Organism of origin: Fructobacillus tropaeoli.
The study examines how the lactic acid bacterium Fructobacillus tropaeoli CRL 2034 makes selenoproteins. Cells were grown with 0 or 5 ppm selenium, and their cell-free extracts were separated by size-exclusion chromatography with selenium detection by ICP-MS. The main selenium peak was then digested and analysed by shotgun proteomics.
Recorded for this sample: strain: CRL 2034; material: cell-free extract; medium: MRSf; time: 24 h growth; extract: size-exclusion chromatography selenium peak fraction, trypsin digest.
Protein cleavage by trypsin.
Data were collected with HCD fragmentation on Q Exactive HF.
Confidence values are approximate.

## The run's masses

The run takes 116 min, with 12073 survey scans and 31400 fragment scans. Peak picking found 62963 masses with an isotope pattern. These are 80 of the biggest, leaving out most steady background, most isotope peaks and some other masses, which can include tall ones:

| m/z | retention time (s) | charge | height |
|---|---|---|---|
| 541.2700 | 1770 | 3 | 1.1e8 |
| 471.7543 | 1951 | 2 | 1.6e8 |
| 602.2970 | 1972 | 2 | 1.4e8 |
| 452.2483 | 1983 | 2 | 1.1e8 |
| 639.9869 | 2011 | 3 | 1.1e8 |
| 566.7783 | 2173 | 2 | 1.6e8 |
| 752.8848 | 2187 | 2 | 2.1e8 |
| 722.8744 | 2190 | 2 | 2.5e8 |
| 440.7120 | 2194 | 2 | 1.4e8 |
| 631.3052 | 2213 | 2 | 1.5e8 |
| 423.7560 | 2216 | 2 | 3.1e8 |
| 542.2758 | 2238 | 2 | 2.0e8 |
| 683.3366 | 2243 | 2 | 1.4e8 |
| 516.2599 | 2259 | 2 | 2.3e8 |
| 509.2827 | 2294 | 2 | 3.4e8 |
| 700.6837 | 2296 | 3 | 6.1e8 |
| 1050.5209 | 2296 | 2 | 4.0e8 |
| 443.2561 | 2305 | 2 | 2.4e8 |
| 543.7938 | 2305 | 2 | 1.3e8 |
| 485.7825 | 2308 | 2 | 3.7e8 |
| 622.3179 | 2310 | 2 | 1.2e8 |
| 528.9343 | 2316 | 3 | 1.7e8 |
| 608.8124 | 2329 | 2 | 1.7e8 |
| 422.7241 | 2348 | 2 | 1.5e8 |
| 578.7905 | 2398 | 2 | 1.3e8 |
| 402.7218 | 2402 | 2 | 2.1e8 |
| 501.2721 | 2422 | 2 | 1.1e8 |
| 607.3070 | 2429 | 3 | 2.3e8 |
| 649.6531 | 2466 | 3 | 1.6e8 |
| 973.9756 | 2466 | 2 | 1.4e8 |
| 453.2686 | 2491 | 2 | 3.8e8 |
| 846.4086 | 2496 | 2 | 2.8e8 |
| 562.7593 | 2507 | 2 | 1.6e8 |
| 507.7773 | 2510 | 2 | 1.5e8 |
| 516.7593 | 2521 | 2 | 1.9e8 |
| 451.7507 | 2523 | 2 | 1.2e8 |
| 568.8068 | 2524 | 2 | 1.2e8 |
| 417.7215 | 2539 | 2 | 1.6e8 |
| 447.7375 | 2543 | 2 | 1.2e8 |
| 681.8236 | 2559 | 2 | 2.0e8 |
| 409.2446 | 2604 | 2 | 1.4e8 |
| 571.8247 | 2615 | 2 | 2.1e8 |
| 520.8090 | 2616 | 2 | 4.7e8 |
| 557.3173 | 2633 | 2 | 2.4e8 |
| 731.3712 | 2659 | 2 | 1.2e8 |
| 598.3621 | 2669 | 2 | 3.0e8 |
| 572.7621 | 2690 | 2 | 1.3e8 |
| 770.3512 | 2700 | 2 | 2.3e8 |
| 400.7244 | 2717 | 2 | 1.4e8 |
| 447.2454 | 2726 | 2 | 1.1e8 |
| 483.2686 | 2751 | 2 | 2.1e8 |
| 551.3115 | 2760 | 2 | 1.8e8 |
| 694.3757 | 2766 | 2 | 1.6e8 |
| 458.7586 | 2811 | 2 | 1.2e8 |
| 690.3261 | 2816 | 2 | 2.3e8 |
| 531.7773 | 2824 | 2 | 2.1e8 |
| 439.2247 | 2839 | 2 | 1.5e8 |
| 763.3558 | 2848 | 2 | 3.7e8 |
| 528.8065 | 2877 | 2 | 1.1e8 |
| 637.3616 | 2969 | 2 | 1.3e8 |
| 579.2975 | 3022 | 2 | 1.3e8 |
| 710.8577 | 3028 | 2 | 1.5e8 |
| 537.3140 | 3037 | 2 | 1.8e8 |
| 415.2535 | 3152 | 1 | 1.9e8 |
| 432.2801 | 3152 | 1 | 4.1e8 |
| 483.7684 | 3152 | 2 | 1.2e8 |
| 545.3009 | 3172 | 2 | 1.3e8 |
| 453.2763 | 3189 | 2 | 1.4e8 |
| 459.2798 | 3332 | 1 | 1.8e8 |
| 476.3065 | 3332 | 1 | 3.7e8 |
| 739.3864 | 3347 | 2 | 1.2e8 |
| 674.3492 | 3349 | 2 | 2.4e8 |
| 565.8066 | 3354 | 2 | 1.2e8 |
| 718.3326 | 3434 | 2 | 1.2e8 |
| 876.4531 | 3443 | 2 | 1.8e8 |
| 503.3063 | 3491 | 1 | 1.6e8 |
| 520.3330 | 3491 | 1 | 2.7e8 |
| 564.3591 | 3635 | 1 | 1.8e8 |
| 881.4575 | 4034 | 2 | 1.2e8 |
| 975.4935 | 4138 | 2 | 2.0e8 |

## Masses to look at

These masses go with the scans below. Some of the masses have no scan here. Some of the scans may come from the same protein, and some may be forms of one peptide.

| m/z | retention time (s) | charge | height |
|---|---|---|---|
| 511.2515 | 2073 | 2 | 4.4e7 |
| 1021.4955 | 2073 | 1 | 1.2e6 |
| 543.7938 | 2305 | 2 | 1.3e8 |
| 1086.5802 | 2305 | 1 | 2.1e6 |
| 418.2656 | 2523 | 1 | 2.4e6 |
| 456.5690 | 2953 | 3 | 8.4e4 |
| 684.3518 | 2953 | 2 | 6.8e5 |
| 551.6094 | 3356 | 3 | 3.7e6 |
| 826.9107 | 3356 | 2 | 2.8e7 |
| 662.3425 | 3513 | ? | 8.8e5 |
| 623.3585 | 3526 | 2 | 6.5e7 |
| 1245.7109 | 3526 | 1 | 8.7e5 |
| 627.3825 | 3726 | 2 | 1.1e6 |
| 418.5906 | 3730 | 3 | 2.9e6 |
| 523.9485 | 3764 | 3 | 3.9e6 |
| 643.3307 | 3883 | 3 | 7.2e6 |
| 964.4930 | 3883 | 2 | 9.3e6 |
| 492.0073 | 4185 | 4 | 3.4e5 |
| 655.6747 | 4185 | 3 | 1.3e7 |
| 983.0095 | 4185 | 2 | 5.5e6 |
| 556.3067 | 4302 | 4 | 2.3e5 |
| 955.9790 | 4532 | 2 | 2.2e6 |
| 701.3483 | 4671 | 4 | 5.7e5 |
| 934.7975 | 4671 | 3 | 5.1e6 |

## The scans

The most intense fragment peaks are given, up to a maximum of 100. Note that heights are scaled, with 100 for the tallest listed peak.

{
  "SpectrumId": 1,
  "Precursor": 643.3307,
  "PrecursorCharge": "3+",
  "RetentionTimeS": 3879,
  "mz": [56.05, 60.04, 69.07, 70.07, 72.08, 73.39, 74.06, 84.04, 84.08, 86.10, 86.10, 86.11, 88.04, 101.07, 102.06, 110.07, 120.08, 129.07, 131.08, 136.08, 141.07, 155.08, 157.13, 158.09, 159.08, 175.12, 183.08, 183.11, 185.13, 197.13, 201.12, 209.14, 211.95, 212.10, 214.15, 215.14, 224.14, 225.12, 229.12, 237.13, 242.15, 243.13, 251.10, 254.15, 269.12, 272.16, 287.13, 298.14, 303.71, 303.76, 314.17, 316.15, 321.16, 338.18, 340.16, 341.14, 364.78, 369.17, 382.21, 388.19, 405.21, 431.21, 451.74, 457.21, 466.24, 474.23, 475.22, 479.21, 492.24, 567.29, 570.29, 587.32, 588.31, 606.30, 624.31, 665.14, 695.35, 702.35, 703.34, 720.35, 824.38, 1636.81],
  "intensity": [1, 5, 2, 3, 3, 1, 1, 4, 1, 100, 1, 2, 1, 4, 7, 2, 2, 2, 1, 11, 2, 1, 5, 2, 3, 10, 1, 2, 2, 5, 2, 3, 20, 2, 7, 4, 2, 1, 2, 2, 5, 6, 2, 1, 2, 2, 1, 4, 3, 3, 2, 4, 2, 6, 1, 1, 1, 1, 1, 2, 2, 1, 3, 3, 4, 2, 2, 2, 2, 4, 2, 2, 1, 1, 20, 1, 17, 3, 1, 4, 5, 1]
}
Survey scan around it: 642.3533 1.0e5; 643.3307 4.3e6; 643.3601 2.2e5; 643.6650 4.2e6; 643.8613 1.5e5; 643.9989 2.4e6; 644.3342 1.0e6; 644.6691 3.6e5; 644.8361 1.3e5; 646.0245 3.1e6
Fragment annotation:
175.12: y1 +R
338.18: y2 +Y
466.24: y3 +Q
567.29: y4 +T
624.31: y5 +G
695.35: y6 +A
824.38: y7 +E
242.15: b2 +QI
405.21: b3 +Y
492.24: b4 +S
720.35: b6 +ID
158.09: y1-17
321.16: y2-17
606.30: y5-18
224.14: b2-18
225.12: b2-17
388.19: b3-17
474.23: b4-18
587.32: b5-18
702.35: b6-18
101.07: a1
214.15: a2
129.07: int AG
131.08: int SA-28
141.07: int SA-18
157.13: int AL-28
159.08: int SA
183.11: int SI-18
185.13: int AL
201.12: int SI
215.14: int LE-28
229.12: int ID
243.13: int LE
251.10: int YS
254.15: int ISA-18
269.12: int GTQ-18
272.16: int ISA
287.13: int GTQ
298.14: int SID-18
314.17: int ALE
316.15: int SID
479.21: int YSID
60.04: imm(S)
74.06: imm(T)
84.04: imm(E-18)
86.10: imm(L/I)
88.04: imm(D)
102.06: imm(E)
136.08: imm(Y)
Peptide call: QIYSIDISALEAGTQYR 99%

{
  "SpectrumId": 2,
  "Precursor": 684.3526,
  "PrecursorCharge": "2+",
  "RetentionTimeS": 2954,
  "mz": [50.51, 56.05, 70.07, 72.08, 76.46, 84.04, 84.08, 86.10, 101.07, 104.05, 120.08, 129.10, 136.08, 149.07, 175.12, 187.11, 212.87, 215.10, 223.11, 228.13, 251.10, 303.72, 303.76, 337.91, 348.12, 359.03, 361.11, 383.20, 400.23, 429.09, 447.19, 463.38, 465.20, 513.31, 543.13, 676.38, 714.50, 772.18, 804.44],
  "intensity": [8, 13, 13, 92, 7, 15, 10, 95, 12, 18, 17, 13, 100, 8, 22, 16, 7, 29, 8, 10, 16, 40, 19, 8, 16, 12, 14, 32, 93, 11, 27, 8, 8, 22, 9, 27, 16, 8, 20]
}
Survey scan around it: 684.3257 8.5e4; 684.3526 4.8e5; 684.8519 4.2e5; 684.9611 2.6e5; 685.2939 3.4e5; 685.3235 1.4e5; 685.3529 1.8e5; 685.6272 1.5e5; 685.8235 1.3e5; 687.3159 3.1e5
Fragment annotation:
175.12: y1 +R
400.23: y3 +PQ
513.31: y4 +I
676.38: y5 +Y
804.44: y6 +Q
215.10: b2 +VD
465.20: b4 +YS
383.20: y3-17
447.19: b4-18
187.11: a2
223.11: int YS-28
228.13: int VQ
251.10: int YS
70.07: imm(P)
72.08: imm(V)
84.04: imm(Q-17)
86.10: imm(L/I)
101.07: imm(Q)
136.08: imm(Y)
Peptide call: VDYSVQYIPQR 99%

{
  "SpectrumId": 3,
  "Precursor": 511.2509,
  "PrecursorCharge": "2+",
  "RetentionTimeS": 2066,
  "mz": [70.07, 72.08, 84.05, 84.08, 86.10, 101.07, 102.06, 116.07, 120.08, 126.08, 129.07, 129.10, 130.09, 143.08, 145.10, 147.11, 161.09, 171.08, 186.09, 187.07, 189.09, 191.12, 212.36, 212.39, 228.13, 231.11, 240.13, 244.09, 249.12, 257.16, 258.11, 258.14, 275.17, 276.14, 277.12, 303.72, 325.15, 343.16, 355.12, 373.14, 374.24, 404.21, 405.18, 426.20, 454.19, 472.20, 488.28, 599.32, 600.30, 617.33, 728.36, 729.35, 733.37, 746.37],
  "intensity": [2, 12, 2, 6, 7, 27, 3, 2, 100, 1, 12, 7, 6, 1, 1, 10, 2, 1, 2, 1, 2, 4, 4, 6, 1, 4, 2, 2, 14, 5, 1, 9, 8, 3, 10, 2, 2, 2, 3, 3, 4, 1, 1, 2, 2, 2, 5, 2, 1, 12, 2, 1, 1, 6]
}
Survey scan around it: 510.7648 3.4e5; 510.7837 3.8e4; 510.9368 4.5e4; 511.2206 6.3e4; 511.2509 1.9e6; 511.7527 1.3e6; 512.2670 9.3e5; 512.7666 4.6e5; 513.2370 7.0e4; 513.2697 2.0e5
Fragment annotation:
147.11: y1 +K
275.17: y2 +Q
374.24: y3 +V
488.28: y4 +N
617.33: y5 +E
746.37: y6 +E
129.07: b2 +GA
276.14: b3 +F
405.18: b4 +E
129.10: y1-18
130.09: y1-17
257.16: y2-18
258.14: y2-17
599.32: y5-18
600.30: y5-17
728.36: y6-18
729.35: y6-17
101.07: a2
228.13: int VQ
244.09: int EN
249.12: int FE-28
277.12: int FE
325.15: int ENV-18
343.16: int ENV
355.12: int EEN-18
373.14: int EEN
472.20: int EENV
72.08: imm(V)
84.05: imm(E-18)
84.08: imm(K-17)
102.06: imm(E)
120.08: imm(F)
Peptide call: GAFEENVQK 99%

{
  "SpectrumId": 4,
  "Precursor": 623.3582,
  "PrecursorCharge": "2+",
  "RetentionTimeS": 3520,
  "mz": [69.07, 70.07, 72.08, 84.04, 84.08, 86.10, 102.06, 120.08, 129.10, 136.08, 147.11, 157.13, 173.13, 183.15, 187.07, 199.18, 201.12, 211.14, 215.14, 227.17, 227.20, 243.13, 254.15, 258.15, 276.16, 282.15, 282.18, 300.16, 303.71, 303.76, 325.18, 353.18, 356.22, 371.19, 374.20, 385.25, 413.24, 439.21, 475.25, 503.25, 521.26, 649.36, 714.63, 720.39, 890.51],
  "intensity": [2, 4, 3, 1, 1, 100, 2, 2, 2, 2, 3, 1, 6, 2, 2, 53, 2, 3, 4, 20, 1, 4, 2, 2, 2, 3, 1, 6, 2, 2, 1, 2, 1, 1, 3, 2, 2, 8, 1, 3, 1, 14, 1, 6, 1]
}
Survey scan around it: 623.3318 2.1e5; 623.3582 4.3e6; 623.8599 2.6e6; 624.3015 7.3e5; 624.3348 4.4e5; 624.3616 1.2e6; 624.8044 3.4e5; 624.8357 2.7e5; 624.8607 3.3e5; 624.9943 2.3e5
Fragment annotation:
147.11: y1 +K
276.16: y2 +E
439.21: y3 +Y
649.36: y5 +PL
325.18: y5^2
720.39: y6 +A
890.51: y8 +GI
227.17: b2 +IL
356.22: b3 +E
413.24: b4 +G
129.10: y1-18
258.15: y2-18
199.18: a2
385.25: a4
183.15: int PL-28
187.07: int EG
211.14: int PL
215.14: int LE-28
243.13: int LE
282.15: int LEG-18
300.16: int LEG
371.19: int EGIA
374.20: int PLY
503.25: int PLYE
70.07: imm(P)
84.04: imm(E-18)
84.08: imm(K-17)
86.10: imm(L/I)
102.06: imm(E)
136.08: imm(Y)
Peptide call: ILEGIAPLYEK 99%

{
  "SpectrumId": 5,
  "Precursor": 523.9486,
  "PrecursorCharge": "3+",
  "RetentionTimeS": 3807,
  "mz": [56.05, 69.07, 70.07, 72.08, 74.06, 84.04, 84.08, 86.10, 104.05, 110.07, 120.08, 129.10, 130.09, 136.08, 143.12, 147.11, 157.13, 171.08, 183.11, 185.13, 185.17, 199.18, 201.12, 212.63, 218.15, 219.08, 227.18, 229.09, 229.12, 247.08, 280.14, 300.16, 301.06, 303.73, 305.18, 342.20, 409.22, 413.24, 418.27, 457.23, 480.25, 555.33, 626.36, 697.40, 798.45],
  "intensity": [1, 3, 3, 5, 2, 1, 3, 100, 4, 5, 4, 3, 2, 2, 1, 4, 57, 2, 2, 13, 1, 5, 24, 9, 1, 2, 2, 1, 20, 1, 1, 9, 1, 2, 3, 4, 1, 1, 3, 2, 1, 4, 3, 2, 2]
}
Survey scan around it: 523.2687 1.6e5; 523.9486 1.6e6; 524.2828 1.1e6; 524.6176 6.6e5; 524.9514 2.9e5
Fragment annotation:
147.11: y1 +K
74.06: y1^2
218.15: y2 +A
305.18: y3 +S
418.27: y4 +L
555.33: y5 +H
626.36: y6 +A
697.40: y7 +A
798.45: y8 +T
185.13: b2 +AI
300.16: b3 +D
413.24: b4 +L
129.10: y1-18
130.09: y1-17
201.12: y2-17
157.13: a2
199.18: int LI-28
219.08: int DM-28
227.18: int LI
229.12: int ID
247.08: int DM
280.14: int AAH
342.20: int IDL
457.23: int DLID
84.08: imm(K-17)
86.10: imm(L/I)
104.05: imm(M)
110.07: imm(H)
Peptide call: AIDLIDMTAAHLSAK 99%

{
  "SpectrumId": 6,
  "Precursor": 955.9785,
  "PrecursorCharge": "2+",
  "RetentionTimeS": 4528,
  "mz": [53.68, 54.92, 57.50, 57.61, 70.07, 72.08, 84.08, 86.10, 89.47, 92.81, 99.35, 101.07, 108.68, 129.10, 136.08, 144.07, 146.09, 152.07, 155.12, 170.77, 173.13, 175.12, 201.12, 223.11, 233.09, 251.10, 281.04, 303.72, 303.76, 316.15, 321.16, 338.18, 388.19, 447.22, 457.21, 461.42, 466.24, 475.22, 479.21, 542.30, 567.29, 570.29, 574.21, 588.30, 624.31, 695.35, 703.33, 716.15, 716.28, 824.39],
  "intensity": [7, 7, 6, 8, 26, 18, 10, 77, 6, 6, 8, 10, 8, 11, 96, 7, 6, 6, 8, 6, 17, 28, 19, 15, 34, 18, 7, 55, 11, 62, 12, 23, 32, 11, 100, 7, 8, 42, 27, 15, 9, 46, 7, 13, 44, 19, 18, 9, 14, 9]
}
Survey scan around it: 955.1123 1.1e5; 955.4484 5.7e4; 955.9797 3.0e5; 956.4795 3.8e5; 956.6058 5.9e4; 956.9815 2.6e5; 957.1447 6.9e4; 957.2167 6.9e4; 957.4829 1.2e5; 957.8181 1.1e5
Relative to scan 1, this peptide measures about 17.03 Da lighter. Shared peaks include scan 1's y1, y2, y3, y4, y5, y6 and y7. Moved by the same mass: scan 1's b3 to 388.19, b4 to 475.22, b6 to 703.33.
Fragment annotation:
175.12: y1 +R
338.18: y2 +Y
466.24: y3 +Q
567.29: y4 +T
624.31: y5 +G
695.35: y6 +A
824.39: y7 +E
388.19: b3 +[Gln->pyro-Glu]-QIY
475.22: b4 +S
588.30: b5 +I
703.33: b6 +D
321.16: y2-17
457.21: b4-18
570.29: b5-18
447.22: a4
173.13: int SI-28
201.12: int SI
223.11: int YS-28
233.09: int YS-18
251.10: int YS
316.15: int SID
479.21: int YSID
86.10: imm(L/I)
101.07: imm(Q)
136.08: imm(Y)
Peptide call: [Gln->pyro-Glu]-QIYSIDISALEAGTQYR 99%

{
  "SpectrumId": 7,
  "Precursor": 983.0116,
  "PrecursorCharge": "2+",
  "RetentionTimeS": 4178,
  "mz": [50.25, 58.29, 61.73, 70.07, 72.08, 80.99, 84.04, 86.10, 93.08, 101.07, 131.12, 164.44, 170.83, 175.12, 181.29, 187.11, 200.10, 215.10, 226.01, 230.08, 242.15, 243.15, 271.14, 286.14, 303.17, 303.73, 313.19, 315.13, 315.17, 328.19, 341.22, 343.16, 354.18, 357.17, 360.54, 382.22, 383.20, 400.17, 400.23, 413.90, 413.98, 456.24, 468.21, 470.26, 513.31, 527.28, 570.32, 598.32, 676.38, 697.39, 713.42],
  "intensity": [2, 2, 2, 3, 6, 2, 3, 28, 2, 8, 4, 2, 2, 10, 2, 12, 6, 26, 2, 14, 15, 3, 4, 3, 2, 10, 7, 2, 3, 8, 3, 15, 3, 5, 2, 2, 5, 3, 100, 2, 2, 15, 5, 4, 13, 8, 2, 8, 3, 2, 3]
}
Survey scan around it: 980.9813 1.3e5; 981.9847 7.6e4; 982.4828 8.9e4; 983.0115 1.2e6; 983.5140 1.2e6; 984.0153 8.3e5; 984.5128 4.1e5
Against scan 2, the neutral mass is about 597.32 Da heavier. The peaks in common include scan 2's y1, y3, y4 and y5.
Fragment annotation:
175.12: y1 +R
400.23: y3 +PQ
513.31: y4 +I
676.38: y5 +Y
215.10: b2 +DV
328.19: b3 +L
456.24: b4 +Q
527.28: b5 +A
598.32: b6 +A
697.39: b7 +V
382.22: y3-18
383.20: y3-17
187.11: a2
570.32: a6
200.10: int QA
242.15: int LQ
271.14: int QAA
286.14: int AVD
313.19: int LQA
315.17: int SVQ
341.22: int VLQ
357.17: int AAVD
70.07: imm(P)
72.08: imm(V)
84.04: imm(Q-17)
86.10: imm(L/I)
101.07: imm(Q)
Peptide call: DVLQAAVDYSVQYIPQR 99%

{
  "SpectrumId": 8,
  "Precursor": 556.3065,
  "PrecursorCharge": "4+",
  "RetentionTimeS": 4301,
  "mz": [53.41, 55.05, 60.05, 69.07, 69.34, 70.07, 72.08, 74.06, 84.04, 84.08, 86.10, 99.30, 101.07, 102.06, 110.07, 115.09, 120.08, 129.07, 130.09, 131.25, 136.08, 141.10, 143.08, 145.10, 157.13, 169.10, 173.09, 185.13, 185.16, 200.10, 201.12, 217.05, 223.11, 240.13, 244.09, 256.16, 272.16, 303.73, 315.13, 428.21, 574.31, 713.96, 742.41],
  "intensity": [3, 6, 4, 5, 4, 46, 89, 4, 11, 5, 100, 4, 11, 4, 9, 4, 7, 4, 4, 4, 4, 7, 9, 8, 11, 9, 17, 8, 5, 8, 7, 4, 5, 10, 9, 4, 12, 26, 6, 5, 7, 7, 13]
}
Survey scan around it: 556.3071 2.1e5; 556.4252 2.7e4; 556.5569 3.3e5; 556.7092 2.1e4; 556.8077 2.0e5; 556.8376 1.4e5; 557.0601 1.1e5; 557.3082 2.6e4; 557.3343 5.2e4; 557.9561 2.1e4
Fragment annotation:
74.06: y1^2 +K
574.31: y5
742.41: y7 +PA
173.09: b2 +TA
272.16: b3 +V
130.09: y1-17
145.10: a2
115.09: int AA-28
129.07: int AG
141.10: int PA-28
143.08: int AA
157.13: int LA-28
169.10: int PA
185.13: int LA
200.10: int AQ
240.13: int PAA
244.09: int QD
256.16: int AIA
315.13: int AAGD
428.21: int AIQD
70.07: imm(P)
72.08: imm(V)
84.04: imm(E-18)
84.08: imm(K-17)
86.10: imm(L/I)
101.07: imm(Q)
102.06: imm(E)
Peptide call: TAVIEGLAQAIAAGDVPAAIQDK 60%

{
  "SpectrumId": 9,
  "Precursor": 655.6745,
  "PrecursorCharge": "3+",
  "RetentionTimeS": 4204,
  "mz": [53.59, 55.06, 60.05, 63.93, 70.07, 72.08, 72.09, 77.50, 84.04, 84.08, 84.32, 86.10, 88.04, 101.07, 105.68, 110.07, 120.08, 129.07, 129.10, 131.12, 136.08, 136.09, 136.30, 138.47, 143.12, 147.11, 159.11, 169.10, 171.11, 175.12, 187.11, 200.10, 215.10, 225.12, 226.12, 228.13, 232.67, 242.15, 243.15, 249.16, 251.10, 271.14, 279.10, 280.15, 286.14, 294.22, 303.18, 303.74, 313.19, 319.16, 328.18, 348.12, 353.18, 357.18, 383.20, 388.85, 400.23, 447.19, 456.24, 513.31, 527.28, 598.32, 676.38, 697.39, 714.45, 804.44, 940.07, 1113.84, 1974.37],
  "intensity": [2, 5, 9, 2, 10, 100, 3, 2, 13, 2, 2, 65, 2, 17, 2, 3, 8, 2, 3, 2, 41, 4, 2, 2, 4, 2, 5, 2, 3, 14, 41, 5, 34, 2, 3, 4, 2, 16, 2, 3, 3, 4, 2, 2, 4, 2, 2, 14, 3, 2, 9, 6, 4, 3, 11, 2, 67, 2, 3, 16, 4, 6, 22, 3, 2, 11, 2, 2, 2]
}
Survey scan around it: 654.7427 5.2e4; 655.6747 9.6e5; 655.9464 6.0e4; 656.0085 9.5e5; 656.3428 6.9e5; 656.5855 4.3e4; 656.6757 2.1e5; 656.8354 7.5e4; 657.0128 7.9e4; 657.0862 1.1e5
Same neutral mass as scan 7, at another charge and at about the same time. Shared peaks include that scan's b4, b5, b6, b7, y1, y3, y4 and y5.
Fragment annotation:
175.12: y1 +R
303.18: y2 +Q
400.23: y3 +P
513.31: y4 +I
676.38: y5 +Y
804.44: y6 +Q
215.10: b2 +DV
328.18: b3 +L
456.24: b4 +Q
527.28: b5 +A
598.32: b6 +A
697.39: b7 +V
383.20: y3-17
88.04: a1
187.11: a2
143.12: int AV-28
171.11: int AV
200.10: int QA
226.12: int PQ
228.13: int VQ
242.15: int LQ
251.10: int YS
271.14: int QAA
279.10: int DY
313.19: int LQA
357.18: int AAVD
60.05: imm(S)
70.07: imm(P)
72.08: imm(V)
84.04: imm(Q-17)
86.10: imm(L/I)
101.07: imm(Q)
136.08: imm(Y)
Peptide call: DVLQAAVDYSVQYIPQR 99%

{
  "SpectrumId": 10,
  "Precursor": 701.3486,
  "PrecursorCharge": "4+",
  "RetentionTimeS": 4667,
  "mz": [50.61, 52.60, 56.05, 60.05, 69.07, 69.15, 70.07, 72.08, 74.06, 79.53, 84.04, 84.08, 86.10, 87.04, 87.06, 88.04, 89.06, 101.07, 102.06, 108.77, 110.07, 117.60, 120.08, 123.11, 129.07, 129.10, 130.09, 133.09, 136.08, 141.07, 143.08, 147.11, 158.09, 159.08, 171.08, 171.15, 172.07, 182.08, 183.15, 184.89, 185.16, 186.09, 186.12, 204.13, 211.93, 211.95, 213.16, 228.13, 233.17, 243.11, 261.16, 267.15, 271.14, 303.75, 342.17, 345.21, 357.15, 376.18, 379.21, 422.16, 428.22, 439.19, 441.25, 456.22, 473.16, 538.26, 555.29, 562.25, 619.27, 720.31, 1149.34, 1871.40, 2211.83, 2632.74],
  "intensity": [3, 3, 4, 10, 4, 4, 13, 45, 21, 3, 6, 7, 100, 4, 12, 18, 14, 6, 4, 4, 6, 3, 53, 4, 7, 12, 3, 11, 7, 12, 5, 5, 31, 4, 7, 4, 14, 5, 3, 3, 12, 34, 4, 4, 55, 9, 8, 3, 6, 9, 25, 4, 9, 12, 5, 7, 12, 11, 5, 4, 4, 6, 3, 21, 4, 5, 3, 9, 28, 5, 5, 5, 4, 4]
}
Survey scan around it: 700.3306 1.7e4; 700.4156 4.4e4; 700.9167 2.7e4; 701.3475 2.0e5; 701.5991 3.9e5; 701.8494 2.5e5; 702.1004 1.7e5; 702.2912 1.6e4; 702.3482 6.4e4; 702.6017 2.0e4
Fragment annotation:
147.11: y1 +K
74.06: y1^2
204.13: y2 +G
261.16: y3 +G
376.18: y4 +D
562.25: y6 +GE
619.27: y7 +G
720.31: y8 +T
186.09: b2 +NA
243.11: b3 +G
357.15: b4 +N
456.22: b5 +V
555.29: b6 +V
129.10: y1-18
130.09: y1-17
186.12: y2-18
439.19: b5-17
538.26: b6-17
87.06: a1
158.09: a2
129.07: int AG
141.07: int TG-18
159.08: int TG
172.07: int GN
185.16: int VL-28
213.16: int VL
271.14: int GNV
342.17: int AGNV
379.21: int IHQ
60.05: imm(S)
72.08: imm(V)
84.04: imm(E-18)
84.08: imm(K-17)
86.10: imm(L/I)
88.04: imm(D)
101.07: imm(Q)
102.06: imm(E)
110.07: imm(H)
120.08: imm(F)
Peptide call: NAGNVVLFFDEIHQILGAGSTGGEDGGK 90%

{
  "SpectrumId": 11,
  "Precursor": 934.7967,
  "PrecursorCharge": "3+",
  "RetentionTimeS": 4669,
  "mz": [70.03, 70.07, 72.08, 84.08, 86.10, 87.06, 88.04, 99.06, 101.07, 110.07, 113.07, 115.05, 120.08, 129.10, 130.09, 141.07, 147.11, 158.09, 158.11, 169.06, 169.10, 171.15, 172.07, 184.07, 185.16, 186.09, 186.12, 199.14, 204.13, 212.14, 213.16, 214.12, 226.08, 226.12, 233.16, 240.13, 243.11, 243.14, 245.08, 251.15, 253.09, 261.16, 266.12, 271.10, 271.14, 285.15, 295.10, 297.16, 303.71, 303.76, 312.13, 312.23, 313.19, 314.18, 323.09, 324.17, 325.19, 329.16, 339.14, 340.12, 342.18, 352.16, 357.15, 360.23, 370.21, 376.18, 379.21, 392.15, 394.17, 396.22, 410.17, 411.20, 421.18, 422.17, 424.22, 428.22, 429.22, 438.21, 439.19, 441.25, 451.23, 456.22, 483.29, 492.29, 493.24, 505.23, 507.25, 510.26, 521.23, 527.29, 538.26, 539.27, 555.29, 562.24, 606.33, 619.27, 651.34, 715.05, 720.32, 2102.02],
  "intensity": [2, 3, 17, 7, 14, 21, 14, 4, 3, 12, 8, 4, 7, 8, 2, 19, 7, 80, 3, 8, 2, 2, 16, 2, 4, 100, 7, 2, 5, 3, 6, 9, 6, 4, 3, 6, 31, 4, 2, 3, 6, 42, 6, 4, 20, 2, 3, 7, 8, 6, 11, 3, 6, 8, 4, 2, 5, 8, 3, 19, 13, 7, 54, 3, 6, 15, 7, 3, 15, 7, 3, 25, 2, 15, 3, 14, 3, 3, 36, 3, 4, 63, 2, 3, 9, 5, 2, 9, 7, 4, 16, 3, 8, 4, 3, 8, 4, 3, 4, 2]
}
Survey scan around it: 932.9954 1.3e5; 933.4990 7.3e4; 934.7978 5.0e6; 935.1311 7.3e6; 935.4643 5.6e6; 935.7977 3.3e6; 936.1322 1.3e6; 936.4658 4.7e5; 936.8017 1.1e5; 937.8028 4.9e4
Same neutral mass as scan 10, in a different charge state and at about the same time. Shared peaks include scan 10's b6, y1, y2, y3, y4, y6, y7 and y8.
Fragment annotation:
147.11: y1 +K
204.13: y2 +G
261.16: y3 +G
376.18: y4 +D
505.23: y5 +E
562.24: y6 +G
619.27: y7 +G
720.32: y8 +T
186.09: b2 +NA
243.11: b3 +G
357.15: b4 +N
456.22: b5 +V
555.29: b6 +V
129.10: y1-18
130.09: y1-17
186.12: y2-18
243.14: y3-18
169.06: b2-17
226.08: b3-17
339.14: b4-18
340.12: b4-17
438.21: b5-18
439.19: b5-17
538.26: b6-17
651.34: b7-17
87.06: a1
158.09: a2
329.16: a4
428.22: a5
527.29: a6
115.05: int GG
171.15: int VV-28
172.07: int GN
185.16: int VL-28
199.14: int VV
213.16: int VL
214.12: int NV
245.08: int DE
251.15: int IH
266.12: int HQ
271.14: int GNV
312.23: int VVL
313.19: int NVV
342.18: int AGNV
360.23: int VLF
370.21: int GNVV
379.21: int IHQ
392.15: int FDE
410.17: int FFD
492.29: int IHQI
72.08: imm(V)
84.08: imm(K-17)
86.10: imm(L/I)
88.04: imm(D)
101.07: imm(Q)
110.07: imm(H)
120.08: imm(F)
Peptide call: NAGNVVLFFDEIHQILGAGSTGGEDGGK 90%

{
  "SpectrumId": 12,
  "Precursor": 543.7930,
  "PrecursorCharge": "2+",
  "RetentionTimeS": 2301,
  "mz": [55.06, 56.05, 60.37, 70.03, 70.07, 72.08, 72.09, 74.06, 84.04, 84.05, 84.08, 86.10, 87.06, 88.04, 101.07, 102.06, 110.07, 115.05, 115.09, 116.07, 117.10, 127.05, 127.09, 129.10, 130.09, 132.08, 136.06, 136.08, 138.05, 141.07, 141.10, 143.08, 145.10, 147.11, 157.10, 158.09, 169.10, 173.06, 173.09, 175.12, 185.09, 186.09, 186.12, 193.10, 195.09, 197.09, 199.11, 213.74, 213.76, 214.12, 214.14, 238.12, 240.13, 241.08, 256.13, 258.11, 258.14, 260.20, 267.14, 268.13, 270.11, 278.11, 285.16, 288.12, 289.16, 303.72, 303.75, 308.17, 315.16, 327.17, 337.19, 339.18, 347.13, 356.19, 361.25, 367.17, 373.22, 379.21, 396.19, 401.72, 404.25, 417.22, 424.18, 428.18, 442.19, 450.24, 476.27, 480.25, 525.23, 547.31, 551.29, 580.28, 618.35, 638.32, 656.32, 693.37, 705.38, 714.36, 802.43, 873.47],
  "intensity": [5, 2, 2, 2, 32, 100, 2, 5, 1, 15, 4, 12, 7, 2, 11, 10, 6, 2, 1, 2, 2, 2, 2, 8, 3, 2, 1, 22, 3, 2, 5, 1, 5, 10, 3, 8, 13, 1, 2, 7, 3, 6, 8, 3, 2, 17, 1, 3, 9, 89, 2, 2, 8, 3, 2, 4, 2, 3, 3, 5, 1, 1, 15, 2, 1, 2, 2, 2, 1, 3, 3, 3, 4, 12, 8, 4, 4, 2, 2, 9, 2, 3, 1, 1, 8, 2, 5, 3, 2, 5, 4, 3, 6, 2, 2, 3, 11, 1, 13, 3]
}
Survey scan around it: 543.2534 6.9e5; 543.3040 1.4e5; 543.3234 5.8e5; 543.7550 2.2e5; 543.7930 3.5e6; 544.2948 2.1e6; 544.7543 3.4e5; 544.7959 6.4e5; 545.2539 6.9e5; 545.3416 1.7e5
Fragment annotation:
147.11: y1 +K
260.20: y2 +L
361.25: y3 +T
476.27: y4 +D
547.31: y5 +A
618.35: y6 +A
705.38: y7 +S
802.43: y8 +P
401.72: y8^2
873.47: y9 +A
214.12: b2 +VN
285.16: b3 +A
129.10: y1-18
130.09: y1-17
197.09: b2-17
267.14: b3-18
268.13: b3-17
186.12: a2
115.09: int AA-28
141.10: int AP-28
143.08: int AA
157.10: int PS-28
158.09: int NA-28
169.10: int AP
185.09: int PS
186.09: int NA
238.12: int APS-18
256.13: int APS
258.11: int AAD
270.11: int ADT-18
288.12: int ADT
327.17: int APSA
442.19: int PSAAD
70.07: imm(P)
72.08: imm(V)
74.06: imm(T)
84.08: imm(K-17)
86.10: imm(L/I)
87.06: imm(N)
88.04: imm(D)
Peptide call: VNAPSAADTLK 99%

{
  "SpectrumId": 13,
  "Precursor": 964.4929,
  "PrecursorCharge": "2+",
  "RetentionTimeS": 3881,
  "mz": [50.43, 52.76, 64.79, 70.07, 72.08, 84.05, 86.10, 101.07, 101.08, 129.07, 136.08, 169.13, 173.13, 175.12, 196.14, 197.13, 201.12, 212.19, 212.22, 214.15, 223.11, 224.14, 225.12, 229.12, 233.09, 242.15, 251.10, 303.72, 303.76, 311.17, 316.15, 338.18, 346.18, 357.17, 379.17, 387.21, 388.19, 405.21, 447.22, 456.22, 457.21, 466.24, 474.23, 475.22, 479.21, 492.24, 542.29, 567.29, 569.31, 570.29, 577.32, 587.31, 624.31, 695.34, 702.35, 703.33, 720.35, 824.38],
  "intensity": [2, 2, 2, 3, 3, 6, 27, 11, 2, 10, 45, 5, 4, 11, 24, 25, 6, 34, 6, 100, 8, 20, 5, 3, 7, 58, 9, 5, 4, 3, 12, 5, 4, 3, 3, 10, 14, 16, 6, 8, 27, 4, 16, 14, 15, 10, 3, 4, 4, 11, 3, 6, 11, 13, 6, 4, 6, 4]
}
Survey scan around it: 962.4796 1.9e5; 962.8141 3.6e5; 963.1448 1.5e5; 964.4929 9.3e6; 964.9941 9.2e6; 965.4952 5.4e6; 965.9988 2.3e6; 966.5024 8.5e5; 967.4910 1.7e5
The same neutral mass as scan 1, in a different charge state and at about the same time. The peaks in common include that scan's b6, y1, y2, y3, y4, y5, y6 and y7.
Fragment annotation:
175.12: y1 +R
338.18: y2 +Y
466.24: y3 +Q
567.29: y4 +T
624.31: y5 +G
695.34: y6 +A
824.38: y7 +E
242.15: b2 +QI
405.21: b3 +Y
492.24: b4 +S
720.35: b6 +ID
224.14: b2-18
225.12: b2-17
387.21: b3-18
388.19: b3-17
474.23: b4-18
475.22: b4-17
587.31: b5-18
702.35: b6-18
703.33: b6-17
101.07: a1
214.15: a2
129.07: int AG
173.13: int SI-28
201.12: int SI
223.11: int YS-28
229.12: int ID
233.09: int YS-18
251.10: int YS
316.15: int SID
479.21: int YSID
84.05: imm(E-18)
86.10: imm(L/I)
136.08: imm(Y)
Peptide call: QIYSIDISALEAGTQYR 99%

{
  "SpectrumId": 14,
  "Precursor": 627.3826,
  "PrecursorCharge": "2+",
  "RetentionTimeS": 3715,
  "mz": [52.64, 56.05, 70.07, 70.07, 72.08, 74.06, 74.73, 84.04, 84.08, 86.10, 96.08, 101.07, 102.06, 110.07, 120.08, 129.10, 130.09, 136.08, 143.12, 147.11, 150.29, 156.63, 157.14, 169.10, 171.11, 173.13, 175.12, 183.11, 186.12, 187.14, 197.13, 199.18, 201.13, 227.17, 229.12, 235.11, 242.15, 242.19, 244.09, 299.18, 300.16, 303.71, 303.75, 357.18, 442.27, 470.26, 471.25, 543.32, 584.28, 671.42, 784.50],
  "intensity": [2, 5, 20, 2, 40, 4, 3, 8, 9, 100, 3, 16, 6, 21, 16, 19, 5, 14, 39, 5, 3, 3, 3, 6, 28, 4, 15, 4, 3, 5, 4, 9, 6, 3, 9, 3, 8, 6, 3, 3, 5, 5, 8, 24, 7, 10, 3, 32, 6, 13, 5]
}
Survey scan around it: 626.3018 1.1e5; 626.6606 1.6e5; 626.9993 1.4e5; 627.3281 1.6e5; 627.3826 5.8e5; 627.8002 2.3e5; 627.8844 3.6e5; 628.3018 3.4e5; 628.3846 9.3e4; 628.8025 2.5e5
Fragment annotation:
175.12: y1 +R
543.32: y5
671.42: y6 +K
784.50: y7 +L
171.11: b2 +GL
242.15: b3 +A
357.18: b4 +D
470.26: b5 +I
143.12: a2
442.27: a5
169.10: int PA
173.13: int LS-28
183.11: int LS-18
199.18: int IL-28
201.13: int LS
227.17: int IL
229.12: int DI
242.19: int LK
300.16: int LAD
70.07: imm(P)
84.08: imm(K-17)
86.10: imm(L/I)
Peptide call: GLADILKPALSR 99%

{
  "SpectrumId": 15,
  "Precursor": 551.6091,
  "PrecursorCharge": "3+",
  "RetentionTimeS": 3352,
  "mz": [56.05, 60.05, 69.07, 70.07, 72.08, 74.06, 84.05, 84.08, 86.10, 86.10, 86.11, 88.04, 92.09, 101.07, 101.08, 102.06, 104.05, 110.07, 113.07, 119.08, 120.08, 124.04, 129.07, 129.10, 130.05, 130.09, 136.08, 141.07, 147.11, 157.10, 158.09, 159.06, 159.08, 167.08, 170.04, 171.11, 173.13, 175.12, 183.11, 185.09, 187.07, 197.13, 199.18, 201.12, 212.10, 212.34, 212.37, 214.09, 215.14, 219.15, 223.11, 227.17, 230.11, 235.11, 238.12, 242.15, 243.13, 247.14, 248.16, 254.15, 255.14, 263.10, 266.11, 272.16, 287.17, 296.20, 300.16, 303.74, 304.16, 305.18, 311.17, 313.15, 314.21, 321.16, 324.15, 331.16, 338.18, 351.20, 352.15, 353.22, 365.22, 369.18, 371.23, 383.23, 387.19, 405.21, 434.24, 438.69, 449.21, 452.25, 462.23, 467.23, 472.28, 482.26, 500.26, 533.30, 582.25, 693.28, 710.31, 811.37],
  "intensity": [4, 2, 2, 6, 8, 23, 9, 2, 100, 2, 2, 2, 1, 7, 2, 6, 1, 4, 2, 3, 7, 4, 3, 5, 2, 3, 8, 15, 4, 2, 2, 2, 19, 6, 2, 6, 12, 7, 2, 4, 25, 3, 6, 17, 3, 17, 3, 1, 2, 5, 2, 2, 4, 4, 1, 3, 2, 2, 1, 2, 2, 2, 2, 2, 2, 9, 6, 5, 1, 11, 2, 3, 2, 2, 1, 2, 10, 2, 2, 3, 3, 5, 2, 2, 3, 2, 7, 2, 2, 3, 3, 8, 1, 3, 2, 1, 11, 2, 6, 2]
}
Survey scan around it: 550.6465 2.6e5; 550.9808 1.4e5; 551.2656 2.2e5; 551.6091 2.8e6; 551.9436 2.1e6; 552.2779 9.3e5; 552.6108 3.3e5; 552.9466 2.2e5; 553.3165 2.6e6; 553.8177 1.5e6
Fragment annotation:
175.12: y1 +R
338.18: y2 +Y
467.23: y3 +E
582.25: y4 +D
710.31: y5 +Q
811.37: y6 +T
187.07: b2 +GE
300.16: b3 +L
387.19: b4 +S
158.09: y1-17
321.16: y2-17
449.21: y3-18
693.28: y5-17
369.18: b4-18
482.26: b5-18
159.08: a2
272.16: a3
129.07: int GA
171.11: int IG
173.13: int LS-28
183.11: int LS-18
199.18: int LI-28
201.12: int LS
212.10: int TQ-18
215.14: int EL-28
227.17: int LI
230.11: int TQ
242.15: int IGA
243.13: int EL
296.20: int LSL-18
314.21: int LSL
371.23: int SLIG
60.05: imm(S)
74.06: imm(T)
84.05: imm(E-18)
86.10: imm(L/I)
88.04: imm(D)
101.07: imm(Q)
102.06: imm(E)
136.08: imm(Y)
Peptide call: GELSLIGATTQDEYR 99%

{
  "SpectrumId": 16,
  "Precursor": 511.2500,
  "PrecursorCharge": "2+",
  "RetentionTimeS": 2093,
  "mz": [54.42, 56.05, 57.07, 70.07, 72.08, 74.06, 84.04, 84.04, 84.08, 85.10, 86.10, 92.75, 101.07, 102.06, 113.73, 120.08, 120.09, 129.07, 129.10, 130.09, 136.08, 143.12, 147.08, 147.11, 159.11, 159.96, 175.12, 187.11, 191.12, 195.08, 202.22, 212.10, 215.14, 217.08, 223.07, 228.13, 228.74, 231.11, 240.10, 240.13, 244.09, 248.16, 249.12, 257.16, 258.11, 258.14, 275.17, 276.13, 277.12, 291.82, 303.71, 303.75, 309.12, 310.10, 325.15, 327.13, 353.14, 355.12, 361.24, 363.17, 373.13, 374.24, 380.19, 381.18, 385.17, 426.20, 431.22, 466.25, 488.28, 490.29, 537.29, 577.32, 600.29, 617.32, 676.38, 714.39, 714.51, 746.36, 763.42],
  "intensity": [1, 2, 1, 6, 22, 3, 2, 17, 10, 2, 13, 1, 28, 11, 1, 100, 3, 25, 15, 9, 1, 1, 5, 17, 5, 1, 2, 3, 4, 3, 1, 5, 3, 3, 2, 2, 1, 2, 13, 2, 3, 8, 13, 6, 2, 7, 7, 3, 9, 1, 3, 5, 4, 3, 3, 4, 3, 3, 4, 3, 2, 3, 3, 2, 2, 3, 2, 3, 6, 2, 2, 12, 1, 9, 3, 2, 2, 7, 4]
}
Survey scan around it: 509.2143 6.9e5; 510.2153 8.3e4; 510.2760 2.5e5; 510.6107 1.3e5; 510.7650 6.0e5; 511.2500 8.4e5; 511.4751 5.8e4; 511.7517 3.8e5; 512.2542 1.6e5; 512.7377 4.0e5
Same precursor as scan 3 and at about the same time. Shared peaks include scan 3's b2, b3, y1, y2, y3, y4, y5 and y6.
Fragment annotation:
147.11: y1 +K
275.17: y2 +Q
374.24: y3 +V
488.28: y4 +N
617.32: y5 +E
746.36: y6 +E
129.07: b2 +GA
276.13: b3 +F
129.10: y1-18
130.09: y1-17
257.16: y2-18
258.14: y2-17
101.07: a2
228.13: int VQ
244.09: int EN
249.12: int FE-28
277.12: int FE
355.12: int EEN-18
373.13: int EEN
72.08: imm(V)
84.04: imm(E-18)
84.08: imm(K-17)
102.06: imm(E)
120.08: imm(F)
Peptide call: GAFEENVQK 99%

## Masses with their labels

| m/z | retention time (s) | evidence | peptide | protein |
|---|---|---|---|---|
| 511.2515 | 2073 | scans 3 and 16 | GAFEENVQK | ATP-binding subunit ClpA (ClpA) (A0A3F3H4L1) |
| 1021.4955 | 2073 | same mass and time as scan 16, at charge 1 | GAFEENVQK | ATP-binding subunit ClpA (ClpA) (A0A3F3H4L1) |
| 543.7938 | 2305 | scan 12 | VNAPSAADTLK | ATP-binding subunit ClpA (ClpA) (A0A3F3H4L1) |
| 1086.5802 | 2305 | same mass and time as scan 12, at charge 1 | VNAPSAADTLK | ATP-binding subunit ClpA (ClpA) (A0A3F3H4L1) |
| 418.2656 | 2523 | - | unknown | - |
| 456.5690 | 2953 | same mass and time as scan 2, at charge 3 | VDYSVQYIPQR | ATP-binding subunit ClpA (ClpA) (A0A3F3H4L1) |
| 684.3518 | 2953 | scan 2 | VDYSVQYIPQR | ATP-binding subunit ClpA (ClpA) (A0A3F3H4L1) |
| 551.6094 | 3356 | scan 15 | GELSLIGATTQDEYR | ATP-binding subunit ClpA (ClpA) (A0A3F3H4L1) |
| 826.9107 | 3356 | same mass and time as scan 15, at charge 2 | GELSLIGATTQDEYR | ATP-binding subunit ClpA (ClpA) (A0A3F3H4L1) |
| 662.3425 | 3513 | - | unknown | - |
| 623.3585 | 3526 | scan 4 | ILEGIAPLYEK | ATP-binding subunit ClpA (ClpA) (A0A3F3H4L1) |
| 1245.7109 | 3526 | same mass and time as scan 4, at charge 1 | ILEGIAPLYEK | ATP-binding subunit ClpA (ClpA) (A0A3F3H4L1) |
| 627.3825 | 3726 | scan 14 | GLADILKPALSR | ATP-binding subunit ClpA (ClpA) (A0A3F3H4L1) |
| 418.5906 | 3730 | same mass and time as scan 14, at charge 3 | GLADILKPALSR | ATP-binding subunit ClpA (ClpA) (A0A3F3H4L1) |
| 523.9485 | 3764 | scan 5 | AIDLIDMTAAHLSAK | ATP-binding subunit ClpA (ClpA) (A0A3F3H4L1) |
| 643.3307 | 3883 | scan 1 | QIYSIDISALEAGTQYR | ATP-binding subunit ClpA (ClpA) (A0A3F3H4L1) |
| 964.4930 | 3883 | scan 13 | QIYSIDISALEAGTQYR | ATP-binding subunit ClpA (ClpA) (A0A3F3H4L1) |
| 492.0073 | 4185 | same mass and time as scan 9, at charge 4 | DVLQAAVDYSVQYIPQR | ATP-binding subunit ClpA (ClpA) (A0A3F3H4L1) |
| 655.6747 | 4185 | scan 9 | DVLQAAVDYSVQYIPQR | ATP-binding subunit ClpA (ClpA) (A0A3F3H4L1) |
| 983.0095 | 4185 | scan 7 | DVLQAAVDYSVQYIPQR | ATP-binding subunit ClpA (ClpA) (A0A3F3H4L1) |
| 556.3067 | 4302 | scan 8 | TAVIEGLAQAIAAGDVPAAIQDK (uncertain) | ATP-binding subunit ClpA (ClpA) (A0A3F3H4L1), if the peptide is right |
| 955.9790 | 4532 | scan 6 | [Gln->pyro-Glu]-QIYSIDISALEAGTQYR | ATP-binding subunit ClpA (ClpA) (A0A3F3H4L1) |
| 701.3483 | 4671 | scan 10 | NAGNVVLFFDEIHQILGAGSTGGEDGGK | ATP-binding subunit ClpA (ClpA) (A0A3F3H4L1) |
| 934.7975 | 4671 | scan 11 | NAGNVVLFFDEIHQILGAGSTGGEDGGK | ATP-binding subunit ClpA (ClpA) (A0A3F3H4L1) |

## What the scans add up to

- Scans 1, 2, 3, 4, 5, 6, 7, 9, 10, 11, 12, 13, 14, 15 and 16: 10 peptides of ATP-binding subunit ClpA (ClpA) (FTRO_0080070, A0A3F3H4L1). These scans cover residues 162-187, 194-248, 266-287, 296-312 and 318-332 of its 720 residues. Scan 8 may belong here too.